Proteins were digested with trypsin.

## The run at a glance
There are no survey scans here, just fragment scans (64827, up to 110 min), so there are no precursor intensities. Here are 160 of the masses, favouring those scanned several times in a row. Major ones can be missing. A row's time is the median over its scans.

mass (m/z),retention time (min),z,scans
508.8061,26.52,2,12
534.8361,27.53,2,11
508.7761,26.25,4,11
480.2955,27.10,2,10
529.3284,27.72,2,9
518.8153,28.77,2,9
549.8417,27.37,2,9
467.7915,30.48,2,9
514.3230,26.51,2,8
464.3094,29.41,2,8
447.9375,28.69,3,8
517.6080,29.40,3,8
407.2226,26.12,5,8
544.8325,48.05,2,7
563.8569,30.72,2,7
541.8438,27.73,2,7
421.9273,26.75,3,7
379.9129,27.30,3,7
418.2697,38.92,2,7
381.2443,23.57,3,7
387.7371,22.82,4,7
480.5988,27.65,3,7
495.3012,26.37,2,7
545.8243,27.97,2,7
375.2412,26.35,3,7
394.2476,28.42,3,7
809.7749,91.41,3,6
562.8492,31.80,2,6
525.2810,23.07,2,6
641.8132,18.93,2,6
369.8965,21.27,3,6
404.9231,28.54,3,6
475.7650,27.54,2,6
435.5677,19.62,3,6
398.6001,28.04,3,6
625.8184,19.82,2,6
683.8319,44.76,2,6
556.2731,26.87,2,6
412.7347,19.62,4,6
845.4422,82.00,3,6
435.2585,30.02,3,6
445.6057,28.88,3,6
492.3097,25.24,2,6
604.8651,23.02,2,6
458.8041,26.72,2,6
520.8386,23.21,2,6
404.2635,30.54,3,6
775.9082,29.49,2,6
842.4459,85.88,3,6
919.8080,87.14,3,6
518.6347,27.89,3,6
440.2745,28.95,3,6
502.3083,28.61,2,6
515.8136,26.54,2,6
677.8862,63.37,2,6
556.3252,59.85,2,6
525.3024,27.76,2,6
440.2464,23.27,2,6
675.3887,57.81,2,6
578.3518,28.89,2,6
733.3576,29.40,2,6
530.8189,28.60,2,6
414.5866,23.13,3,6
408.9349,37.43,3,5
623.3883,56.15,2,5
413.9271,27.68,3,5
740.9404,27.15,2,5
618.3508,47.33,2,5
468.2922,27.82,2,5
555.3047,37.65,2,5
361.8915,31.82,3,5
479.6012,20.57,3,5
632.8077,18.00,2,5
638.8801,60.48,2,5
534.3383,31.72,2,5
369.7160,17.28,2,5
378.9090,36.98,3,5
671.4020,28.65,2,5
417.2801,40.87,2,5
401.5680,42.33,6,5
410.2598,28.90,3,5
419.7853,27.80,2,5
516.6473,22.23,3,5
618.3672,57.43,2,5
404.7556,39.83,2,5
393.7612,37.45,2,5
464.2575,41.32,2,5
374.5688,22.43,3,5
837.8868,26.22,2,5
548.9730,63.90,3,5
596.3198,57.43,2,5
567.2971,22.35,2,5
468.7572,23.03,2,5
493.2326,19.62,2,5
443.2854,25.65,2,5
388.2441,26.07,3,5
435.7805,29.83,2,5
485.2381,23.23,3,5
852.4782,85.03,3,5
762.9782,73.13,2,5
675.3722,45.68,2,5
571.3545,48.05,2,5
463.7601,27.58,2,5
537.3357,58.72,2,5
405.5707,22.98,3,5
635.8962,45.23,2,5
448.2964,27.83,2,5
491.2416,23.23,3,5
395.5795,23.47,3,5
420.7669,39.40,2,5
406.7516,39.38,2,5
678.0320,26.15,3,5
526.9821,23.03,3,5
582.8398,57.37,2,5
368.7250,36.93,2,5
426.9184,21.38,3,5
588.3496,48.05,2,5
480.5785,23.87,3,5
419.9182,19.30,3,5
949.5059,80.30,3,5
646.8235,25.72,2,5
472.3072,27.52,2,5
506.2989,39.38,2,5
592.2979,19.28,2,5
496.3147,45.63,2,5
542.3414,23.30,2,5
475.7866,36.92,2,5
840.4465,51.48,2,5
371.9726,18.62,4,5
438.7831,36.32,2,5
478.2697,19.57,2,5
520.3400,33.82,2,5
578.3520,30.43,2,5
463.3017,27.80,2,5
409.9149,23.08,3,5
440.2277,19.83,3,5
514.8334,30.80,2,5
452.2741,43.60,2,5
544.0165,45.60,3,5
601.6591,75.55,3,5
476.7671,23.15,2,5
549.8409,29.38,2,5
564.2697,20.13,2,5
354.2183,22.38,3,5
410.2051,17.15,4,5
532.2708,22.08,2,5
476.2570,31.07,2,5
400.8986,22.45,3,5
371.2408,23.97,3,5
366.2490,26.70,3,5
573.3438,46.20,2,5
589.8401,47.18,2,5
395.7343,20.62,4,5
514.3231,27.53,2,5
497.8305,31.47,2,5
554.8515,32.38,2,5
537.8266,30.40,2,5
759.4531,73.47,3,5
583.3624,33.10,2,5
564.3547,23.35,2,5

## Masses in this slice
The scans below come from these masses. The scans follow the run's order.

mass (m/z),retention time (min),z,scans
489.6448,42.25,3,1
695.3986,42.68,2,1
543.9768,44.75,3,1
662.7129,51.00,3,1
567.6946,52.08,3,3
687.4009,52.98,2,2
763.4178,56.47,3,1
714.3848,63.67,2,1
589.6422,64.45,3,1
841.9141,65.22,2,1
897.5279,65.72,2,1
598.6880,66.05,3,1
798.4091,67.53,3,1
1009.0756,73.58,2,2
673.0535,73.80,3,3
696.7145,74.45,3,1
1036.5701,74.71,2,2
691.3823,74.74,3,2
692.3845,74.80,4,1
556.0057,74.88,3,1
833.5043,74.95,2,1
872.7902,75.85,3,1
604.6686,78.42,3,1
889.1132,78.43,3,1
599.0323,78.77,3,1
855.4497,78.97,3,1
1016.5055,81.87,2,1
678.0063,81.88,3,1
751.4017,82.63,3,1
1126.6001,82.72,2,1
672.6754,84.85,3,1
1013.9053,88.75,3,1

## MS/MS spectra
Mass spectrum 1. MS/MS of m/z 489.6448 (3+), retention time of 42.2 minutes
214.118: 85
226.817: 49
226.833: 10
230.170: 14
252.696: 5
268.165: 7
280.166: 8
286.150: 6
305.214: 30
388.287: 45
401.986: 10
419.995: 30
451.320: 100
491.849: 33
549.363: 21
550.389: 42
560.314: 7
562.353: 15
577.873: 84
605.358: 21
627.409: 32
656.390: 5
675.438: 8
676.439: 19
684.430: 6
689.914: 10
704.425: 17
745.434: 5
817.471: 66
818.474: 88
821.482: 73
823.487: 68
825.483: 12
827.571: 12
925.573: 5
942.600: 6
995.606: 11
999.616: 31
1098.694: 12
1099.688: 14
Putative peptide: no reliable match

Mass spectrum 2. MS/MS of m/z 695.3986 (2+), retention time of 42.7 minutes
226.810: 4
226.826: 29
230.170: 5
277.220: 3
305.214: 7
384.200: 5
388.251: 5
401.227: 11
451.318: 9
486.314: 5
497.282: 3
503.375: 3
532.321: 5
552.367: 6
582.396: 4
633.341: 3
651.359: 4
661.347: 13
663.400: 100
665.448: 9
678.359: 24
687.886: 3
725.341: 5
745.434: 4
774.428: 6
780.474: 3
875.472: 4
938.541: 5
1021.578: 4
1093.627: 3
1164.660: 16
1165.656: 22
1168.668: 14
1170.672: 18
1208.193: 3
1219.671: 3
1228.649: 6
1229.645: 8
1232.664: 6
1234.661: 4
Putative peptide: [TMTpro]-M[Oxidation]GTDITK[TMTpro] (0.90)
Fragment annotation: 305.214 intact tag; 451.318 y1; 552.367 y2; 661.347 b4-CH4SO; 663.400 p-CH4SO^2+; 665.448 y3; 725.341 b4; 774.428 b5-CH4SO; 780.474 y4; 875.472 b6-CH4SO; 938.541 y6

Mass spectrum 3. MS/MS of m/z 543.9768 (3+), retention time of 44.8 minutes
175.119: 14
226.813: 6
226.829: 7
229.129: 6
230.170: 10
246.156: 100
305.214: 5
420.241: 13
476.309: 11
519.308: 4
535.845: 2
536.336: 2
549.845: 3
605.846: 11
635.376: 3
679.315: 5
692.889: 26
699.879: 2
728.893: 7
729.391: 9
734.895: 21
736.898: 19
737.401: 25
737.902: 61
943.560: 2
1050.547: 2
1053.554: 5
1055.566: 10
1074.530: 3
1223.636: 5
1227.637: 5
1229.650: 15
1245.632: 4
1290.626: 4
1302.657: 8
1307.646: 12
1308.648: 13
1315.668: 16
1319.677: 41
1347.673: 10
Putative peptide: [TMTpro]-DVK[TMTpro]FGNDAR (0.99)
Fragment annotation: 175.119 y1; 229.129 y2-NH3; 246.156 y2; 305.214 intact tag; 420.241 b1; 476.309 b3^2+; 519.308 b2; 549.845 b4^2+; 605.846 y8^2+; 635.376 b6^2+; 679.315 y6; 692.889 b7^2+

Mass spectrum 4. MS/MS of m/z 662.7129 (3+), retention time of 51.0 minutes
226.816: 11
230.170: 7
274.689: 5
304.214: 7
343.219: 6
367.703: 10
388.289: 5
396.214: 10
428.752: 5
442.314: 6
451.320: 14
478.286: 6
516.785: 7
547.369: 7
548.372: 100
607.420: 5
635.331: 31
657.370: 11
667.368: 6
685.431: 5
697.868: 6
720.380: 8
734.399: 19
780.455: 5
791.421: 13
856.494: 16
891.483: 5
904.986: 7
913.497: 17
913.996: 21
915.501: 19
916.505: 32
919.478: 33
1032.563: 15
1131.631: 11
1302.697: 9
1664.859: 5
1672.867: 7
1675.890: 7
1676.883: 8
Putative peptide: [TMTpro]-QAYILQNEDK[TMTpro]R (0.90)
Fragment annotation: 304.214 y2^2+; 607.420 y2; 667.368 b3; 780.455 b4

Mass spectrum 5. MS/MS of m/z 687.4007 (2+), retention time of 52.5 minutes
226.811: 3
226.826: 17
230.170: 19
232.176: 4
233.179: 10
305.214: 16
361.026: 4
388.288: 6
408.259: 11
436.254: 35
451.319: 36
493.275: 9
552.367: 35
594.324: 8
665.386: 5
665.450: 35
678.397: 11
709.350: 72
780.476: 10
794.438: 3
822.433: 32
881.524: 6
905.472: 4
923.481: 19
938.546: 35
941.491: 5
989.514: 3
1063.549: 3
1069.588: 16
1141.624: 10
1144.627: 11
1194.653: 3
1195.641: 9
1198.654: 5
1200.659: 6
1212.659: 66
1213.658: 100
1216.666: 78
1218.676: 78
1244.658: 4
Against scan 2, this peptide measures about 16.00 Da lighter. Recurring here: that scan's y1, y2, y3, y4 and y6. Moved by the same mass: that scan's b4 to 709.350.
Putative peptide: [TMTpro]-MGTDITK[TMTpro] (0.99)
Fragment annotation: 305.214 intact tag; 408.259 a1; 436.254 b1; 451.319 y1; 493.275 b2; 552.367 y2; 594.324 b3; 665.450 y3; 678.397 p-H2O^2+; 709.350 b4; 780.476 y4; 794.438 a5; 822.433 b5; 881.524 y5; 905.472 b6-H2O; 923.481 b6; 938.546 y6

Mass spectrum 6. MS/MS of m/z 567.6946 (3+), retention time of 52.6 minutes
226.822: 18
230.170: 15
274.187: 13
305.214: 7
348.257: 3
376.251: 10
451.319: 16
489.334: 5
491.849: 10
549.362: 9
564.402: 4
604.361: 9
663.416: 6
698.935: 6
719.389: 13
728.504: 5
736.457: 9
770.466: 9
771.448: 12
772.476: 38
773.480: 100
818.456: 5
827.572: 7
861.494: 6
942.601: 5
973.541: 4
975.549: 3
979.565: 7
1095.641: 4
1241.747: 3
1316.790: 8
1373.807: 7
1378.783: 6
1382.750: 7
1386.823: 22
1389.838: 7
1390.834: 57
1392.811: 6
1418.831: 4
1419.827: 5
Putative peptide: [TMTpro]-ALDDVK[TMTpro]K[TMTpro] (0.99)
Fragment annotation: 305.214 intact tag; 348.257 a1; 376.251 b1; 451.319 y1; 489.334 b2; 491.849 y3^2+; 549.362 y4^2+; 604.361 b3; 663.416 y6^2+; 719.389 b4; 818.456 b5

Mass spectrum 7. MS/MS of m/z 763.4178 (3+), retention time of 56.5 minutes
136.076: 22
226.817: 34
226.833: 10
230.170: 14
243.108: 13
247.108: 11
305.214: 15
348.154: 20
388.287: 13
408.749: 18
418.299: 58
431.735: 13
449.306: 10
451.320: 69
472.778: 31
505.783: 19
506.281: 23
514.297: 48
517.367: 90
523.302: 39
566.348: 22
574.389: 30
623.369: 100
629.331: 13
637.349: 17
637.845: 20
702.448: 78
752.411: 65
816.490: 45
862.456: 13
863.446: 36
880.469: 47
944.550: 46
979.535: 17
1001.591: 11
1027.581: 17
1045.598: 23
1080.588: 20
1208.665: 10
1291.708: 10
Putative peptide: [TMTpro]-LVGQNQTYTVQEGDK[TMTpro] (0.99)
Fragment annotation: 136.076 immonium Y; 243.108 internal-QN; 305.214 intact tag; 418.299 b1; 431.735 y5-H2O^2+; 451.320 y1; 517.367 b2; 566.348 y2; 574.389 b3; 623.369 y3; 702.448 b4; 752.411 y4; 816.490 b5; 862.456 y5-H2O; 863.446 y5-NH3; 880.469 y5; 944.550 b6; 979.535 y6; 1027.581 b7-H2O; 1045.598 b7; 1080.588 y7; 1208.665 b8; 1291.708 b9-H2O

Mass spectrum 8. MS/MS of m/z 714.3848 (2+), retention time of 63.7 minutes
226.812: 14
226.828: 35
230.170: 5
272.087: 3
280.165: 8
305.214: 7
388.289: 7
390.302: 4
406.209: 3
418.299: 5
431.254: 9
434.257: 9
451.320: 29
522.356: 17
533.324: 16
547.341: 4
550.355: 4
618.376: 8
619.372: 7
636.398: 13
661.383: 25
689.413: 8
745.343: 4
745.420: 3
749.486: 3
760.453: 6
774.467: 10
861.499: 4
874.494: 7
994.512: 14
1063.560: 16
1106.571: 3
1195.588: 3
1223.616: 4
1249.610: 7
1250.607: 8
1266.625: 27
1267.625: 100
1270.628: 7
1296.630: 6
Putative peptide: [TMTpro]-ELAAANMTFR (0.90)
Fragment annotation: 305.214 intact tag; 406.209 y3-NH3; 434.257 b1; 547.341 b2; 618.376 b3; 689.413 b4; 760.453 b5; 874.494 b6; 994.512 y9; 1106.571 b8

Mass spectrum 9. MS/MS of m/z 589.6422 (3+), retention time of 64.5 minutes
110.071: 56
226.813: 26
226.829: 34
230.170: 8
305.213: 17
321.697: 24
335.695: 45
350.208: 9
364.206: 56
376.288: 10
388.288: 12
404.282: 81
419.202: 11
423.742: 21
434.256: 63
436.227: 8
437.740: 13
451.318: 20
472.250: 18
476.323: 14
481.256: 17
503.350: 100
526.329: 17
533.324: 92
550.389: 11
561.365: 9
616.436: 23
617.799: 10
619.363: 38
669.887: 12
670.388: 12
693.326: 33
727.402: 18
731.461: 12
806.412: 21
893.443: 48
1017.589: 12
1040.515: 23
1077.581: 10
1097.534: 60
Putative peptide: [TMTpro]-EVHGFSIQEW[Trp->Kynurenin]AR (0.85)
Fragment annotation: 110.071 immonium H; 305.213 intact tag; 335.695 b3^2+; 364.206 b4^2+; 419.202 y3-NH3; 434.256 b1; 436.227 y3; 437.740 b5^2+; 472.250 b6-H2O^2+; 481.256 b6^2+; 533.324 b2; 617.799 y10^2+; 670.388 b3; 693.326 y5; 727.402 b4; 806.412 y6; 893.443 y7; 1040.515 y8; 1097.534 y9

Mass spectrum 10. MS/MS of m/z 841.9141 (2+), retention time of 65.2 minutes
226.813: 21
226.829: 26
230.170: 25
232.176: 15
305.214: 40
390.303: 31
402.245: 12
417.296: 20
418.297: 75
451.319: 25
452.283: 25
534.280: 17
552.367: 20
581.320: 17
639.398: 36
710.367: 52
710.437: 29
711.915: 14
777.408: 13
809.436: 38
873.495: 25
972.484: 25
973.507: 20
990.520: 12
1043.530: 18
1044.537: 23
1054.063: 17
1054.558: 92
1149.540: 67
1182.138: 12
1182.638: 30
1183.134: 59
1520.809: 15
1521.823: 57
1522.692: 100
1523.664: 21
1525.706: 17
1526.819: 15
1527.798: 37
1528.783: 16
Putative peptide: [TMTpro]-NDGSVWTWGSGGR (0.60)
Fragment annotation: 305.214 intact tag; 534.280 b2; 777.408 b5; 1149.540 y11

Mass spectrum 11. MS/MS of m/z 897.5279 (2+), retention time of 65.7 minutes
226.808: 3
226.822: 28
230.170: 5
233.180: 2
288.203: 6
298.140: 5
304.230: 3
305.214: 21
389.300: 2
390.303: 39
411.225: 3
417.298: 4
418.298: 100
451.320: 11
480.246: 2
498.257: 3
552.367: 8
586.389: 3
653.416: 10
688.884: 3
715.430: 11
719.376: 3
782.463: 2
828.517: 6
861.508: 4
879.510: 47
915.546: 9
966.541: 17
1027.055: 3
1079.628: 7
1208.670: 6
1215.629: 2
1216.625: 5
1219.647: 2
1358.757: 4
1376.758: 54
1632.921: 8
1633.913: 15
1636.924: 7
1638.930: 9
Putative peptide: [TMTpro]-IPAELSPETTK[TMTpro] (0.99)
Fragment annotation: 298.140 internal-PAE; 305.214 intact tag; 390.303 a1; 411.225 internal-PAEL; 418.298 b1; 451.320 y1; 498.257 internal-PAELS; 552.367 y2; 586.389 b3; 653.416 y3; 688.884 y10^2+; 715.430 b4; 782.463 y4; 828.517 b5; 861.508 y5-H2O; 879.510 y5; 915.546 b6; 966.541 y6; 1079.628 y7; 1208.670 y8; 1358.757 y10-H2O; 1376.758 y10

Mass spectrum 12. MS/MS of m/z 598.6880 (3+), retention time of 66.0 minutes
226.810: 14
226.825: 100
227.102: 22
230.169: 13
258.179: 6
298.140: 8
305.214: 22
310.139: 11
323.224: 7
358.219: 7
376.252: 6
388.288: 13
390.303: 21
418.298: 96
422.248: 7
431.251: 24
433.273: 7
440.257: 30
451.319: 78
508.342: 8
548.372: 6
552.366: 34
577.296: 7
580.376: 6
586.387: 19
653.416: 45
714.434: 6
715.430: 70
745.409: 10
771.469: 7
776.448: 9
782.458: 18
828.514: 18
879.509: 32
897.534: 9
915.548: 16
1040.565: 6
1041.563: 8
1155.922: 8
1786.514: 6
The same neutral mass as scan 11, in a different charge state and at about the same time. The peaks in common include scan 11's b4, b5, b6, y1, y2, y3, y4 and y5.
Putative peptide: [TMTpro]-IPAELSPETTK[TMTpro] (0.99)
Fragment annotation: 227.102 internal-PE; 298.140 internal-PAE; 305.214 intact tag; 390.303 a1; 418.298 b1; 431.251 y5-H2O^2+; 440.257 y5^2+; 451.319 y1; 552.366 y2; 586.387 b3; 653.416 y3; 715.430 b4; 782.458 y4; 828.514 b5; 879.509 y5; 897.534 b6-H2O; 915.548 b6

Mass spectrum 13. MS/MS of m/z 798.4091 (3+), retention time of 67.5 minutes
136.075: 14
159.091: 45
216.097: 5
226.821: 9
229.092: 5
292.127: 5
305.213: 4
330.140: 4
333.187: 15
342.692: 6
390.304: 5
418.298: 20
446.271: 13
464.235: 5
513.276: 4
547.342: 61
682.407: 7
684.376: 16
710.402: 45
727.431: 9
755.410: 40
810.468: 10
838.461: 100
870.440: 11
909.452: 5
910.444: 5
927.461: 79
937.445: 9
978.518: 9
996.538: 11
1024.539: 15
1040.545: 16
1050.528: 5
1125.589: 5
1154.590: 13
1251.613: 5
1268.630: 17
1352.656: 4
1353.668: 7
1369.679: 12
Putative peptide: [TMTpro]-LEYQWTNNIGDAHTIGTR (0.99)
Fragment annotation: 136.075 immonium Y; 159.091 immonium W; 216.097 internal-TN; 229.092 internal-NN; 292.127 internal-YQ; 305.213 intact tag; 330.140 internal-TNN; 333.187 y3; 342.692 y6^2+; 390.304 a1; 418.298 b1; 446.271 y4; 464.235 y9^2+; 547.342 b2; 682.407 a3; 684.376 y6; 710.402 b3; 755.410 y7; 810.468 a4; 838.461 b4; 870.440 y8; 909.452 y9-H2O; 927.461 y9; 996.538 a5; 1024.539 b5; 1040.545 y10; 1050.528 b16-H2O^2+; 1125.589 b6; 1154.590 y11; 1251.613 y12-NH3; 1268.630 y12; 1352.656 y13-NH3; 1353.668 b8; 1369.679 y13

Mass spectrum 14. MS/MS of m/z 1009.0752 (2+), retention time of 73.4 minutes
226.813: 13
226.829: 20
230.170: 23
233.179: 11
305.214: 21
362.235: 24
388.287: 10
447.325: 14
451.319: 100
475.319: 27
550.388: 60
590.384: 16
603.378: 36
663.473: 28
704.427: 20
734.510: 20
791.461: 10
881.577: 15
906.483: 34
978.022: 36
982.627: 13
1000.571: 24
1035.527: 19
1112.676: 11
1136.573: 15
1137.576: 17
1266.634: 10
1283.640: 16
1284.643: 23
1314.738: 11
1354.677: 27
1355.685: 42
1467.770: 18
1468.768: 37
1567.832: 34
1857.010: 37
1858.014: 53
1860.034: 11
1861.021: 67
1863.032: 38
Putative peptide: [TMTpro]-GLQTSDETFAIVK[TMTpro] (0.99)
Fragment annotation: 305.214 intact tag; 362.235 b1; 447.325 a2; 451.319 y1; 475.319 b2; 550.388 y2; 603.378 b3; 663.473 y3; 704.427 b4; 734.510 y4; 791.461 b5; 881.577 y5; 906.483 b6; 982.627 y6; 1000.571 p-NH3^2+; 1035.527 b7; 1136.573 b8; 1137.576 b8 isotope; 1283.640 b9; 1284.643 b9 isotope; 1354.677 b10; 1355.685 b10 isotope; 1467.770 b11

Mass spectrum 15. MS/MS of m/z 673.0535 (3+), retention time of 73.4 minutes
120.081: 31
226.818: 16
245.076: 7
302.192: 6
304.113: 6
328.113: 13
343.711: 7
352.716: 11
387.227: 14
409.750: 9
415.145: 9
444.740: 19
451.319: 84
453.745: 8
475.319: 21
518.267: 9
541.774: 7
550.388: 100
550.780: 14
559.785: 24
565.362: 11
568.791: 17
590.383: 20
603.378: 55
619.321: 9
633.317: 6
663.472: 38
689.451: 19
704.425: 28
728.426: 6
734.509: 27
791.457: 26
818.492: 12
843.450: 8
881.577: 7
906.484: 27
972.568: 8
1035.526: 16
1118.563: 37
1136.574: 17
Same neutral mass as scan 14, in a different charge state and at about the same time. Shared peaks include scan 14's b6, b7, b8, y1, y2, y3, y4 and y5.
Putative peptide: [TMTpro]-GLQTSDETFAIVK[TMTpro] (0.99)
Fragment annotation: 120.081 immonium F; 245.076 internal-DE; 304.113 internal-TSD; 451.319 y1; 475.319 b2; 550.388 y2; 603.378 b3; 663.472 y3; 704.425 b4; 734.509 y4; 791.457 b5; 881.577 y5; 906.484 b6; 1035.526 b7; 1118.563 b8-H2O; 1136.574 b8
Apparently also in the isolation window: [TMTpro]-TIAVEATLADYNK[TMTpro]/3 at m/z 673.05, with 565.362 y2; 590.383 b3; 689.451 b4; 728.426 y3; 818.492 b5; 843.450 y4

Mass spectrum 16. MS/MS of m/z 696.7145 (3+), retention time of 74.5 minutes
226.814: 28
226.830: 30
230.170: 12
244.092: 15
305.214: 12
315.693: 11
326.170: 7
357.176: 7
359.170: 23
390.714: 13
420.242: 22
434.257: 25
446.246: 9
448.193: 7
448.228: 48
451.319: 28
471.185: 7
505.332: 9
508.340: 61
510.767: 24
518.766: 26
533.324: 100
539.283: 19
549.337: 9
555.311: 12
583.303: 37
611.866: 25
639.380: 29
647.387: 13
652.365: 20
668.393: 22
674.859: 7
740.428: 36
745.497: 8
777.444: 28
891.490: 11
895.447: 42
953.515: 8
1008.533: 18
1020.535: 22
Putative peptide: [TMTpro]-EVPFNEVNVTM[Oxidation]GK[TMTpro] (0.99)
Fragment annotation: 305.214 intact tag; 359.170 internal-PFN; 434.257 b1; 451.319 y1; 505.332 a2; 508.340 y2; 533.324 b2; 777.444 b4; 891.490 b5; 1020.535 b6

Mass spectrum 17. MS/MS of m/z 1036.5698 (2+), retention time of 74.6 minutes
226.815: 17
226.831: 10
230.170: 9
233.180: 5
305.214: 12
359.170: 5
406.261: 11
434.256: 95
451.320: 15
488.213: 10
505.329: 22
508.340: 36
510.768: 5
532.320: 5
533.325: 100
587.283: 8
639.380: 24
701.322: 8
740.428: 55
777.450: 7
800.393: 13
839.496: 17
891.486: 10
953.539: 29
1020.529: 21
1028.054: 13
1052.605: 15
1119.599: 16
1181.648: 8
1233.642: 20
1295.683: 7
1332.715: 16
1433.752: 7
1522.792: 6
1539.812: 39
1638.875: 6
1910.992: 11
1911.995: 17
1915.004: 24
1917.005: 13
Compared with scan 16, this peptide measures about 16.00 Da lighter. Recurring here: scan 16's b1, b2, b4, b5, b6, y1 and y2.
Putative peptide: [TMTpro]-EVPFNEVNVTMGK[TMTpro] (0.99)
Fragment annotation: 305.214 intact tag; 359.170 internal-PFN; 406.261 a1; 434.256 b1; 451.320 y1; 488.213 internal-PFNE; 505.329 a2; 508.340 y2; 533.325 b2; 587.283 internal-PFNEV; 639.380 y3; 701.322 internal-PFNEVN; 740.428 y4; 777.450 b4; 839.496 y5; 891.486 b5; 953.539 y6; 1020.529 b6; 1028.054 p-NH3^2+; 1052.605 y7; 1119.599 b7; 1181.648 y8; 1233.642 b8; 1295.683 y9; 1332.715 b9; 1433.752 b10; 1522.792 y11-NH3; 1539.812 y11; 1638.875 y12

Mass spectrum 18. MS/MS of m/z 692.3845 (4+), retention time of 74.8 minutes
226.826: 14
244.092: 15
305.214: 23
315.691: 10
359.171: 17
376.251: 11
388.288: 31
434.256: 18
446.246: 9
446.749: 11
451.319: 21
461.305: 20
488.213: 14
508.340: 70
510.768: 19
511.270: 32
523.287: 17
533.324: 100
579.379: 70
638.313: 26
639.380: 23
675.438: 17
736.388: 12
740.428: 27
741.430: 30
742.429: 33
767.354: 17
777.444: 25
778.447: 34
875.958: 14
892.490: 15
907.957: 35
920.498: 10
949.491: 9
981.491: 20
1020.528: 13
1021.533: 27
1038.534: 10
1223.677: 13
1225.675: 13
Putative peptide: [TMTpro]-AM[Oxidation]DEQGK[TMTpro]SLDDFLIK[TMTpro]Q (0.99)
Fragment annotation: 305.214 intact tag; 376.251 b1; 523.287 b2; 579.379 y2; 638.313 b3; 639.380 y8-H2O^2+; 675.438 y3-NH3; 736.388 b8^2+; 767.354 b4; 907.957 b11^2+; 981.491 b12^2+

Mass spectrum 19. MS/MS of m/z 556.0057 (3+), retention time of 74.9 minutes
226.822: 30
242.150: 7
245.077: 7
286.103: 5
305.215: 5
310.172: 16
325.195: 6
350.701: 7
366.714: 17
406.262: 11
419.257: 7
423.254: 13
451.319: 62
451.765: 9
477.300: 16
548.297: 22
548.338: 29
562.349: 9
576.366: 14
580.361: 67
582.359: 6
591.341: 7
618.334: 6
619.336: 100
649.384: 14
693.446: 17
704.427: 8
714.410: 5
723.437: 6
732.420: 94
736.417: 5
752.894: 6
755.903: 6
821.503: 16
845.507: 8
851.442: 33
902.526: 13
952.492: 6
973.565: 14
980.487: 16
Putative peptide: [TMTpro]-NEAILGALEK[TMTpro] (0.99)
Fragment annotation: 242.150 internal-LGA; 305.215 intact tag; 419.257 b1; 451.319 y1; 548.297 b2; 562.349 y2-H2O; 580.361 y2; 591.341 a3; 619.336 b3; 693.446 y3; 704.427 a4; 714.410 b4-H2O; 732.420 b4; 821.503 y5; 845.507 b5; 902.526 b6; 973.565 b7

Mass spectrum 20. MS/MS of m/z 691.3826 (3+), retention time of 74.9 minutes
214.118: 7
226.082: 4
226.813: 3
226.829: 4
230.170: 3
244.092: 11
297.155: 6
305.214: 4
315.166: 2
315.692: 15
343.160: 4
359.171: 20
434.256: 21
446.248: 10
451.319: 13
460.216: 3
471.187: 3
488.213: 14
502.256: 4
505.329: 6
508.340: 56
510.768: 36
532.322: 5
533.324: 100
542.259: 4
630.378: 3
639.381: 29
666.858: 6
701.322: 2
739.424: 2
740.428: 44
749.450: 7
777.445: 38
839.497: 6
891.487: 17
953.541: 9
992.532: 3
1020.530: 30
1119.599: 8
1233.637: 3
The same neutral mass as scan 17, at another charge and at about the same time. Recurring here: scan 17's b7, b8, y1, y2, y3, y4, y5 and y6.
Putative peptide: [TMTpro]-EVPFNEVNVTMGK[TMTpro] (0.99)
Fragment annotation: 214.118 internal-VN; 226.082 internal-NE-H2O; 244.092 internal-NE; 297.155 internal-NVT-H2O; 305.214 intact tag; 315.166 internal-NVT; 343.160 internal-NEV; 359.171 internal-PFN; 434.256 b1; 451.319 y1; 488.213 internal-PFNE; 505.329 a2; 508.340 y2; 533.324 b2; 630.378 b3; 639.381 y3; 701.322 internal-PFNEVN; 740.428 y4; 749.450 a4; 777.445 b4; 839.497 y5; 891.487 b5; 953.541 y6; 992.532 a6; 1020.530 b6; 1119.599 b7; 1233.637 b8

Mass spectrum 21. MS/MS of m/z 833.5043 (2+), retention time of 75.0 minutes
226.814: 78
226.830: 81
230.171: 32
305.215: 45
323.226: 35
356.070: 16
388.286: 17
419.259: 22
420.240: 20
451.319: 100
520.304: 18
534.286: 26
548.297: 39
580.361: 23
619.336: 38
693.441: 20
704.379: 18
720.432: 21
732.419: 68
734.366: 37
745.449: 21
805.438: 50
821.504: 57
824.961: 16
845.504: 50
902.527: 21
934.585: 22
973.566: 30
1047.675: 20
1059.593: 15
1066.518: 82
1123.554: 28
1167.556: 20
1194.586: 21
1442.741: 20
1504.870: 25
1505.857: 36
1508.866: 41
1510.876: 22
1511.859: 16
Same neutral mass as scan 19, in a different charge state and at about the same time. The peaks in common include scan 19's b4, b5, b6, b7, y1, y2, y3 and y5.
Putative peptide: [TMTpro]-NEAILGALEK[TMTpro] (0.99)
Fragment annotation: 305.215 intact tag; 419.259 b1; 451.319 y1; 520.304 a2; 548.297 b2; 580.361 y2; 619.336 b3; 693.441 y3; 732.419 b4; 821.504 y5; 845.504 b5; 902.527 b6; 934.585 y6; 973.566 b7; 1047.675 y7

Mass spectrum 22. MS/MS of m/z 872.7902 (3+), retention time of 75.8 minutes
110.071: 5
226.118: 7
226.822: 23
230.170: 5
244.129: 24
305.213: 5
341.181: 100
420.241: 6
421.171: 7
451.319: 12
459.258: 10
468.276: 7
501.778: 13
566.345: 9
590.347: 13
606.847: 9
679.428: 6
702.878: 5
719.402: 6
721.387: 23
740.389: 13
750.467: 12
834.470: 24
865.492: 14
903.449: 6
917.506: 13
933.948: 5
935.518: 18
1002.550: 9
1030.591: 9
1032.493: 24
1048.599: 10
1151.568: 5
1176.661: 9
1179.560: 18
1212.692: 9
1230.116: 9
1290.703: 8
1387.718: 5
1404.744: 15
Putative peptide: [TMTpro]-YTGNYEFPQPLHDALDK[TMTpro] (0.99)
Fragment annotation: 110.071 immonium H; 305.213 intact tag; 451.319 y1; 468.276 b1; 501.778 y6^2+; 566.345 y2; 606.847 y8^2+; 679.428 y3; 719.402 y10^2+; 740.389 b4; 750.467 y4; 865.492 y5; 903.449 b5; 933.948 b13^2+; 1002.550 y6; 1032.493 b6; 1151.568 a7; 1179.560 b7; 1212.692 y8

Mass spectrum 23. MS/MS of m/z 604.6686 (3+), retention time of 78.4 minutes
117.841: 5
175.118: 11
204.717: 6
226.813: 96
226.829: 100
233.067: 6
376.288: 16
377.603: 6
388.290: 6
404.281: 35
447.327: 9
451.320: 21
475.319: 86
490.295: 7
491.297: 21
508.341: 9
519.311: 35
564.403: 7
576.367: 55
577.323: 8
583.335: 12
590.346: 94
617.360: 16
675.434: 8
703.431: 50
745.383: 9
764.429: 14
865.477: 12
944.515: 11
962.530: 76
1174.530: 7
Putative peptide: [TMTpro]-VDAIM[Oxidation]PTFIETVR (0.99)
Fragment annotation: 175.118 y1; 376.288 a1; 404.281 b1; 519.311 b2; 583.335 p-CH4SO^3+; 590.346 b3; 617.360 y5; 675.434 a4; 703.431 b4; 764.429 y6; 865.477 y7; 944.515 y8-H2O; 962.530 y8

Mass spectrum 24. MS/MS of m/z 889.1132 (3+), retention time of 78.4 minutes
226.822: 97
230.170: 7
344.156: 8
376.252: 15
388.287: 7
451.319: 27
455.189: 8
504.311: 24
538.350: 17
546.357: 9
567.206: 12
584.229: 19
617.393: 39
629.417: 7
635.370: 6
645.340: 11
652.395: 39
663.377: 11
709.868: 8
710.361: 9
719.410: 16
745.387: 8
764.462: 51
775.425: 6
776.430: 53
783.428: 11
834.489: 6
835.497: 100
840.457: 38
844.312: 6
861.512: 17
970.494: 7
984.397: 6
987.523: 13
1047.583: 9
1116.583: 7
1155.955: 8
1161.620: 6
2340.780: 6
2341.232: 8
Putative peptide: [TMTpro]-AQIFAPDNQEMEFGMNSK[TMTpro] (0.99)
Fragment annotation: 376.252 b1; 451.319 y1; 455.189 internal-PDNQ; 504.311 b2; 538.350 y2; 584.229 internal-PDNQE; 617.393 b3; 635.370 y3-NH3; 652.395 y3; 764.462 b4; 783.428 y4; 835.497 b5; 840.457 y5; 970.494 y6-NH3; 987.523 y6; 1047.583 b7; 1161.620 b8

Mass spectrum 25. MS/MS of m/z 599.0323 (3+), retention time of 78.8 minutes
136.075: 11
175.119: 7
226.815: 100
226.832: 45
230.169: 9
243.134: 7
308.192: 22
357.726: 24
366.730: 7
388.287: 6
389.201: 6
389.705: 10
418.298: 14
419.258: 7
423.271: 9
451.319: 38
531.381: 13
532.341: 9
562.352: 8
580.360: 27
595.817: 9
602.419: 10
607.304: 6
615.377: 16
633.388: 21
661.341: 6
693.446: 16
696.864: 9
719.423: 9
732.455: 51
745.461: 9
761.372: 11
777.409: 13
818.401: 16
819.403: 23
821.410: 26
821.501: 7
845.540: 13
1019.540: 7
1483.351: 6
Putative peptide: [TMTpro]-NITVIEGALEK[TMTpro] (0.99)
Fragment annotation: 419.258 b1; 451.319 y1; 532.341 b2; 562.352 y2-H2O; 580.360 y2; 615.377 b3-H2O; 633.388 b3; 693.446 y3; 732.455 b4; 821.501 y5; 845.540 b5

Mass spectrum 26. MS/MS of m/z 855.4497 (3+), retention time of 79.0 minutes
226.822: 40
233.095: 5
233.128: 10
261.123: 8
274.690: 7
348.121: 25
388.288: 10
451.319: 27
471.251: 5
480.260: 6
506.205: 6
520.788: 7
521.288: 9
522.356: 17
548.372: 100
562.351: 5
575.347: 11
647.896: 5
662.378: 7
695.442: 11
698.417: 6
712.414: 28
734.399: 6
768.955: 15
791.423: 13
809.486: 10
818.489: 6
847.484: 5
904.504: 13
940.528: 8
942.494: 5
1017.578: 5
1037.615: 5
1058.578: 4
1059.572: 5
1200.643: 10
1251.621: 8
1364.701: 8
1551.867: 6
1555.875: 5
Putative peptide: TMDIGGDK[TMTpro]ELPYMNFPK[TMTpro] (0.99)
Fragment annotation: 233.095 b2; 233.128 internal-PY-CO; 261.123 internal-PY; 274.690 y2^2+; 348.121 b3; 451.319 y1; 506.205 internal-PYMN; 548.372 y2; 562.351 internal-K[TMTpro]E; 662.378 internal-GGDK[TMTpro]; 695.442 y3; 734.399 internal-GDK[TMTpro]E; 809.486 y4; 940.528 y5; 1200.643 y7; 1251.621 b9; 1364.701 b10

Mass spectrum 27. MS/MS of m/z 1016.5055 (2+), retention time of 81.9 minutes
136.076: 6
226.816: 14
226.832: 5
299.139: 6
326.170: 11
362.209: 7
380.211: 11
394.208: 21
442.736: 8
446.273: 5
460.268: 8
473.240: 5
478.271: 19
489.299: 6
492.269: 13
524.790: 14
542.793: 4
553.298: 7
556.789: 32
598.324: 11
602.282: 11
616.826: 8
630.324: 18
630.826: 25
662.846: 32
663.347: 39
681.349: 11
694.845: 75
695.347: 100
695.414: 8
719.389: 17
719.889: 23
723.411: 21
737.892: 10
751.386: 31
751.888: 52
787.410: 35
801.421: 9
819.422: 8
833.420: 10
Putative peptide: [TMTpro]-M[Oxidation]TPHPVEFELYYSV (0.90)
Fragment annotation: 136.076 immonium Y; 326.170 internal-PVE; 473.240 internal-PVEF; 489.299 b2-CH4SO; 553.298 b2; 556.789 b7^2+; 602.282 internal-PVEFE; 630.324 b8^2+; 630.826 b8^2+ isotope; 694.845 b9^2+; 695.347 b9^2+ isotope; 723.411 b4-CH4SO; 751.386 b10^2+; 751.888 b10^2+ isotope; 787.410 b4

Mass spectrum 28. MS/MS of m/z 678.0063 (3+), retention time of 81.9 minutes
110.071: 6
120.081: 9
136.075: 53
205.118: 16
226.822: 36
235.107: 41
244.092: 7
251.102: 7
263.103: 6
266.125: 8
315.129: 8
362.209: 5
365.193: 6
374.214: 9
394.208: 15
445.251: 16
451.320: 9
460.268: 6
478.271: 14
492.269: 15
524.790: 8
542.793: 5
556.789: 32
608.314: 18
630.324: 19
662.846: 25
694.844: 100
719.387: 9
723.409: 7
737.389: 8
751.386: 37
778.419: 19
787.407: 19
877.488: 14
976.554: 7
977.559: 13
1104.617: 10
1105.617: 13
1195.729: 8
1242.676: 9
The same neutral mass as scan 27, in a different charge state and at about the same time. Recurring here: scan 27's b4, b7^2+, b8^2+, b9^2+ and b10^2+.
Putative peptide: [TMTpro]-M[Oxidation]TPHPVEFELYYSV (0.99)
Fragment annotation: 110.071 immonium H; 120.081 immonium F; 136.075 immonium Y; 205.118 y2; 251.102 internal-YS; 394.208 b4^2+; 492.269 b6^2+; 556.789 b7^2+; 630.324 b8^2+; 694.844 b9^2+; 723.409 b4-CH4SO; 751.386 b10^2+; 787.407 b4

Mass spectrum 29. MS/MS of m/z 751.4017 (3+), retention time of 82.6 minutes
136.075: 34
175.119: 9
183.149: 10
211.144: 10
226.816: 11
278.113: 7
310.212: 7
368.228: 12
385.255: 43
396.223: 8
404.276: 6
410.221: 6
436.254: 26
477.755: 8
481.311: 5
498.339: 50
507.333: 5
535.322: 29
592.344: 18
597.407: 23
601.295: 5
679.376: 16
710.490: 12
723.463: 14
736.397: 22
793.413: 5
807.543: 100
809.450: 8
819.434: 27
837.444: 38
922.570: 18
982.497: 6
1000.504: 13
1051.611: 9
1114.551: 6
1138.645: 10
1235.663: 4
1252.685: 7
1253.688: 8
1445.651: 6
Putative peptide: [TMTpro]-MVGSGTYNSEDPLVLPIR (0.99)
Fragment annotation: 136.075 immonium Y; 175.119 y1; 183.149 internal-PL-CO; 211.144 internal-PL; 278.113 internal-YN; 310.212 internal-PLV; 368.228 y3-NH3; 385.255 y3; 404.276 y7^2+; 436.254 b1; 481.311 y4-NH3; 498.339 y4; 507.333 a2; 535.322 b2; 592.344 b3; 597.407 y5; 679.376 b4; 710.490 y6; 736.397 b5; 807.543 y7; 809.450 a6; 819.434 b6-H2O; 837.444 b6; 922.570 y8; 982.497 b7-H2O; 1000.504 b7; 1051.611 y9; 1114.551 b8; 1138.645 y10; 1235.663 y11-NH3; 1252.685 y11; 1253.688 y11 isotope; 1445.651 b11

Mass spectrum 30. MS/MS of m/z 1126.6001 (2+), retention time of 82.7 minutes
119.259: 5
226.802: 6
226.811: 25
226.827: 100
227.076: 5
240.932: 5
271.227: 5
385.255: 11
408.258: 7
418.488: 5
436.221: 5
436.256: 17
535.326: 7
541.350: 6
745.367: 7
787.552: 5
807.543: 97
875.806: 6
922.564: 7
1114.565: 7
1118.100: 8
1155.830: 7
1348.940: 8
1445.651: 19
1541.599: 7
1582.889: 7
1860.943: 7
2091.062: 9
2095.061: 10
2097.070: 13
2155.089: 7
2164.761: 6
The same neutral mass as scan 29, at another charge and at about the same time. Shared peaks include scan 29's b1, b2, b8, b11, y3, y7 and y8.
Putative peptide: [TMTpro]-MVGSGTYNSEDPLVLPIR (0.90)
Fragment annotation: 385.255 y3; 408.258 a1; 436.256 b1; 535.326 b2; 807.543 y7; 922.564 y8; 1114.565 b8; 1118.100 p-NH3^2+; 1445.651 b11

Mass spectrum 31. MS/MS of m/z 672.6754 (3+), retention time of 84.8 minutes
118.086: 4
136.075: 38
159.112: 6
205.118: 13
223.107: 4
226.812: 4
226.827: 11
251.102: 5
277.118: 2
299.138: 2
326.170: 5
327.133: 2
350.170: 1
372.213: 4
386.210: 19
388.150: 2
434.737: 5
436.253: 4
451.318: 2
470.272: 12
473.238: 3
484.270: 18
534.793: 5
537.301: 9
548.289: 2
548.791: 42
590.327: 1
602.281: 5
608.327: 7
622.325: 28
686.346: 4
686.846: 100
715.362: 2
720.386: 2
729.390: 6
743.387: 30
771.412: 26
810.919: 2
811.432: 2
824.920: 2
Compared with scan 27, the neutral mass is about 15.99 Da lighter. Moved by the same mass, divided by the ion's charge: scan 27's b2 to 537.301, b4 to 771.412, b7^2+ to 548.791, b8^2+ to 622.325, b9^2+ to 686.846.
Putative peptide: [TMTpro]-MTPHPVEFELYYSV (0.99)
Fragment annotation: 118.086 y1; 136.075 immonium Y; 205.118 y2; 223.107 internal-YS-CO; 251.102 internal-YS; 277.118 internal-EF; 299.138 internal-YY-CO; 326.170 internal-PVE; 327.133 internal-YY; 350.170 y3-H2O; 386.210 b4^2+; 434.737 b5^2+; 436.253 b1; 473.238 internal-PVEF; 484.270 b6^2+; 537.301 b2; 548.791 b7^2+; 602.281 internal-PVEFE; 622.325 b8^2+; 686.846 b9^2+; 715.362 internal-PVEFEL; 743.387 b10^2+; 771.412 b4; 824.920 b11^2+

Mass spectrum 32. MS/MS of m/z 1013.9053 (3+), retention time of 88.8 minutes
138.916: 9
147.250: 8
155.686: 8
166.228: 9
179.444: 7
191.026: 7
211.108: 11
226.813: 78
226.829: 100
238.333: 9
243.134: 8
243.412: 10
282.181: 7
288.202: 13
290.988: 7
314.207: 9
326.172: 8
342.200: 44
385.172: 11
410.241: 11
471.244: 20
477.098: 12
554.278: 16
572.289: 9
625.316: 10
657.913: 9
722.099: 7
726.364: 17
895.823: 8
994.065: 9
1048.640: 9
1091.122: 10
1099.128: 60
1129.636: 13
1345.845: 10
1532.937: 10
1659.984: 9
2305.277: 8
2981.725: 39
Putative peptide: [Acetyl]-SVIETATVPLAQQQADALLNVK[TMTpro]DLR (0.90)
Fragment annotation: 211.108 b2-H2O; 282.181 internal-PLA; 288.202 y2; 314.207 a3; 342.200 b3; 410.241 internal-PLAQ; 471.244 b4; 554.278 b5-H2O; 572.289 b5; 625.316 b6-H2O; 726.364 b7-H2O; 994.065 y15^2+; 1048.640 y6; 1099.128 y17^2+; 1345.845 y9; 1659.984 y12

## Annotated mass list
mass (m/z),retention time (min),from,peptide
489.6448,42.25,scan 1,not assigned
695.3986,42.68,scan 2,[TMTpro]-M[Oxidation]GTDITK[TMTpro]
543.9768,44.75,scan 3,[TMTpro]-DVK[TMTpro]FGNDAR
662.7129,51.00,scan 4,[TMTpro]-QAYILQNEDK[TMTpro]R
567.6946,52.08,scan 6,[TMTpro]-ALDDVK[TMTpro]K[TMTpro]
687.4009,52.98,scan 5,[TMTpro]-MGTDITK[TMTpro]
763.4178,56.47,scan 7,[TMTpro]-LVGQNQTYTVQEGDK[TMTpro]
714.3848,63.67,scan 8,[TMTpro]-ELAAANMTFR
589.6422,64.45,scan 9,[TMTpro]-EVHGFSIQEW[Trp->Kynurenin]AR
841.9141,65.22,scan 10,[TMTpro]-NDGSVWTWGSGGR (uncertain)
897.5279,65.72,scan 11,[TMTpro]-IPAELSPETTK[TMTpro]
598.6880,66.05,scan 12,[TMTpro]-IPAELSPETTK[TMTpro]
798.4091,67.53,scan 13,[TMTpro]-LEYQWTNNIGDAHTIGTR
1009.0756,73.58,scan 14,[TMTpro]-GLQTSDETFAIVK[TMTpro]
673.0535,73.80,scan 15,[TMTpro]-GLQTSDETFAIVK[TMTpro]
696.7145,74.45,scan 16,[TMTpro]-EVPFNEVNVTM[Oxidation]GK[TMTpro]
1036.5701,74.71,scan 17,[TMTpro]-EVPFNEVNVTMGK[TMTpro]
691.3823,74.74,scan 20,[TMTpro]-EVPFNEVNVTMGK[TMTpro]
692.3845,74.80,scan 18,[TMTpro]-AM[Oxidation]DEQGK[TMTpro]SLDDFLIK[TMTpro]Q
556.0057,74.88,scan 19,[TMTpro]-NEAILGALEK[TMTpro]
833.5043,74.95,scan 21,[TMTpro]-NEAILGALEK[TMTpro]
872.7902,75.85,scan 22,[TMTpro]-YTGNYEFPQPLHDALDK[TMTpro]
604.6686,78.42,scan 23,[TMTpro]-VDAIM[Oxidation]PTFIETVR
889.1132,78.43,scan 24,[TMTpro]-AQIFAPDNQEMEFGMNSK[TMTpro]
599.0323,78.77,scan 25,[TMTpro]-NITVIEGALEK[TMTpro]
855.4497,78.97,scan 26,TMDIGGDK[TMTpro]ELPYMNFPK[TMTpro]
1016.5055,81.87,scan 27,[TMTpro]-M[Oxidation]TPHPVEFELYYSV
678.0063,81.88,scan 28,[TMTpro]-M[Oxidation]TPHPVEFELYYSV
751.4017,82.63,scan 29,[TMTpro]-MVGSGTYNSEDPLVLPIR
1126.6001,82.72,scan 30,[TMTpro]-MVGSGTYNSEDPLVLPIR
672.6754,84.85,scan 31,[TMTpro]-MTPHPVEFELYYSV
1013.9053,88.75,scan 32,[Acetyl]-SVIETATVPLAQQQADALLNVK[TMTpro]DLR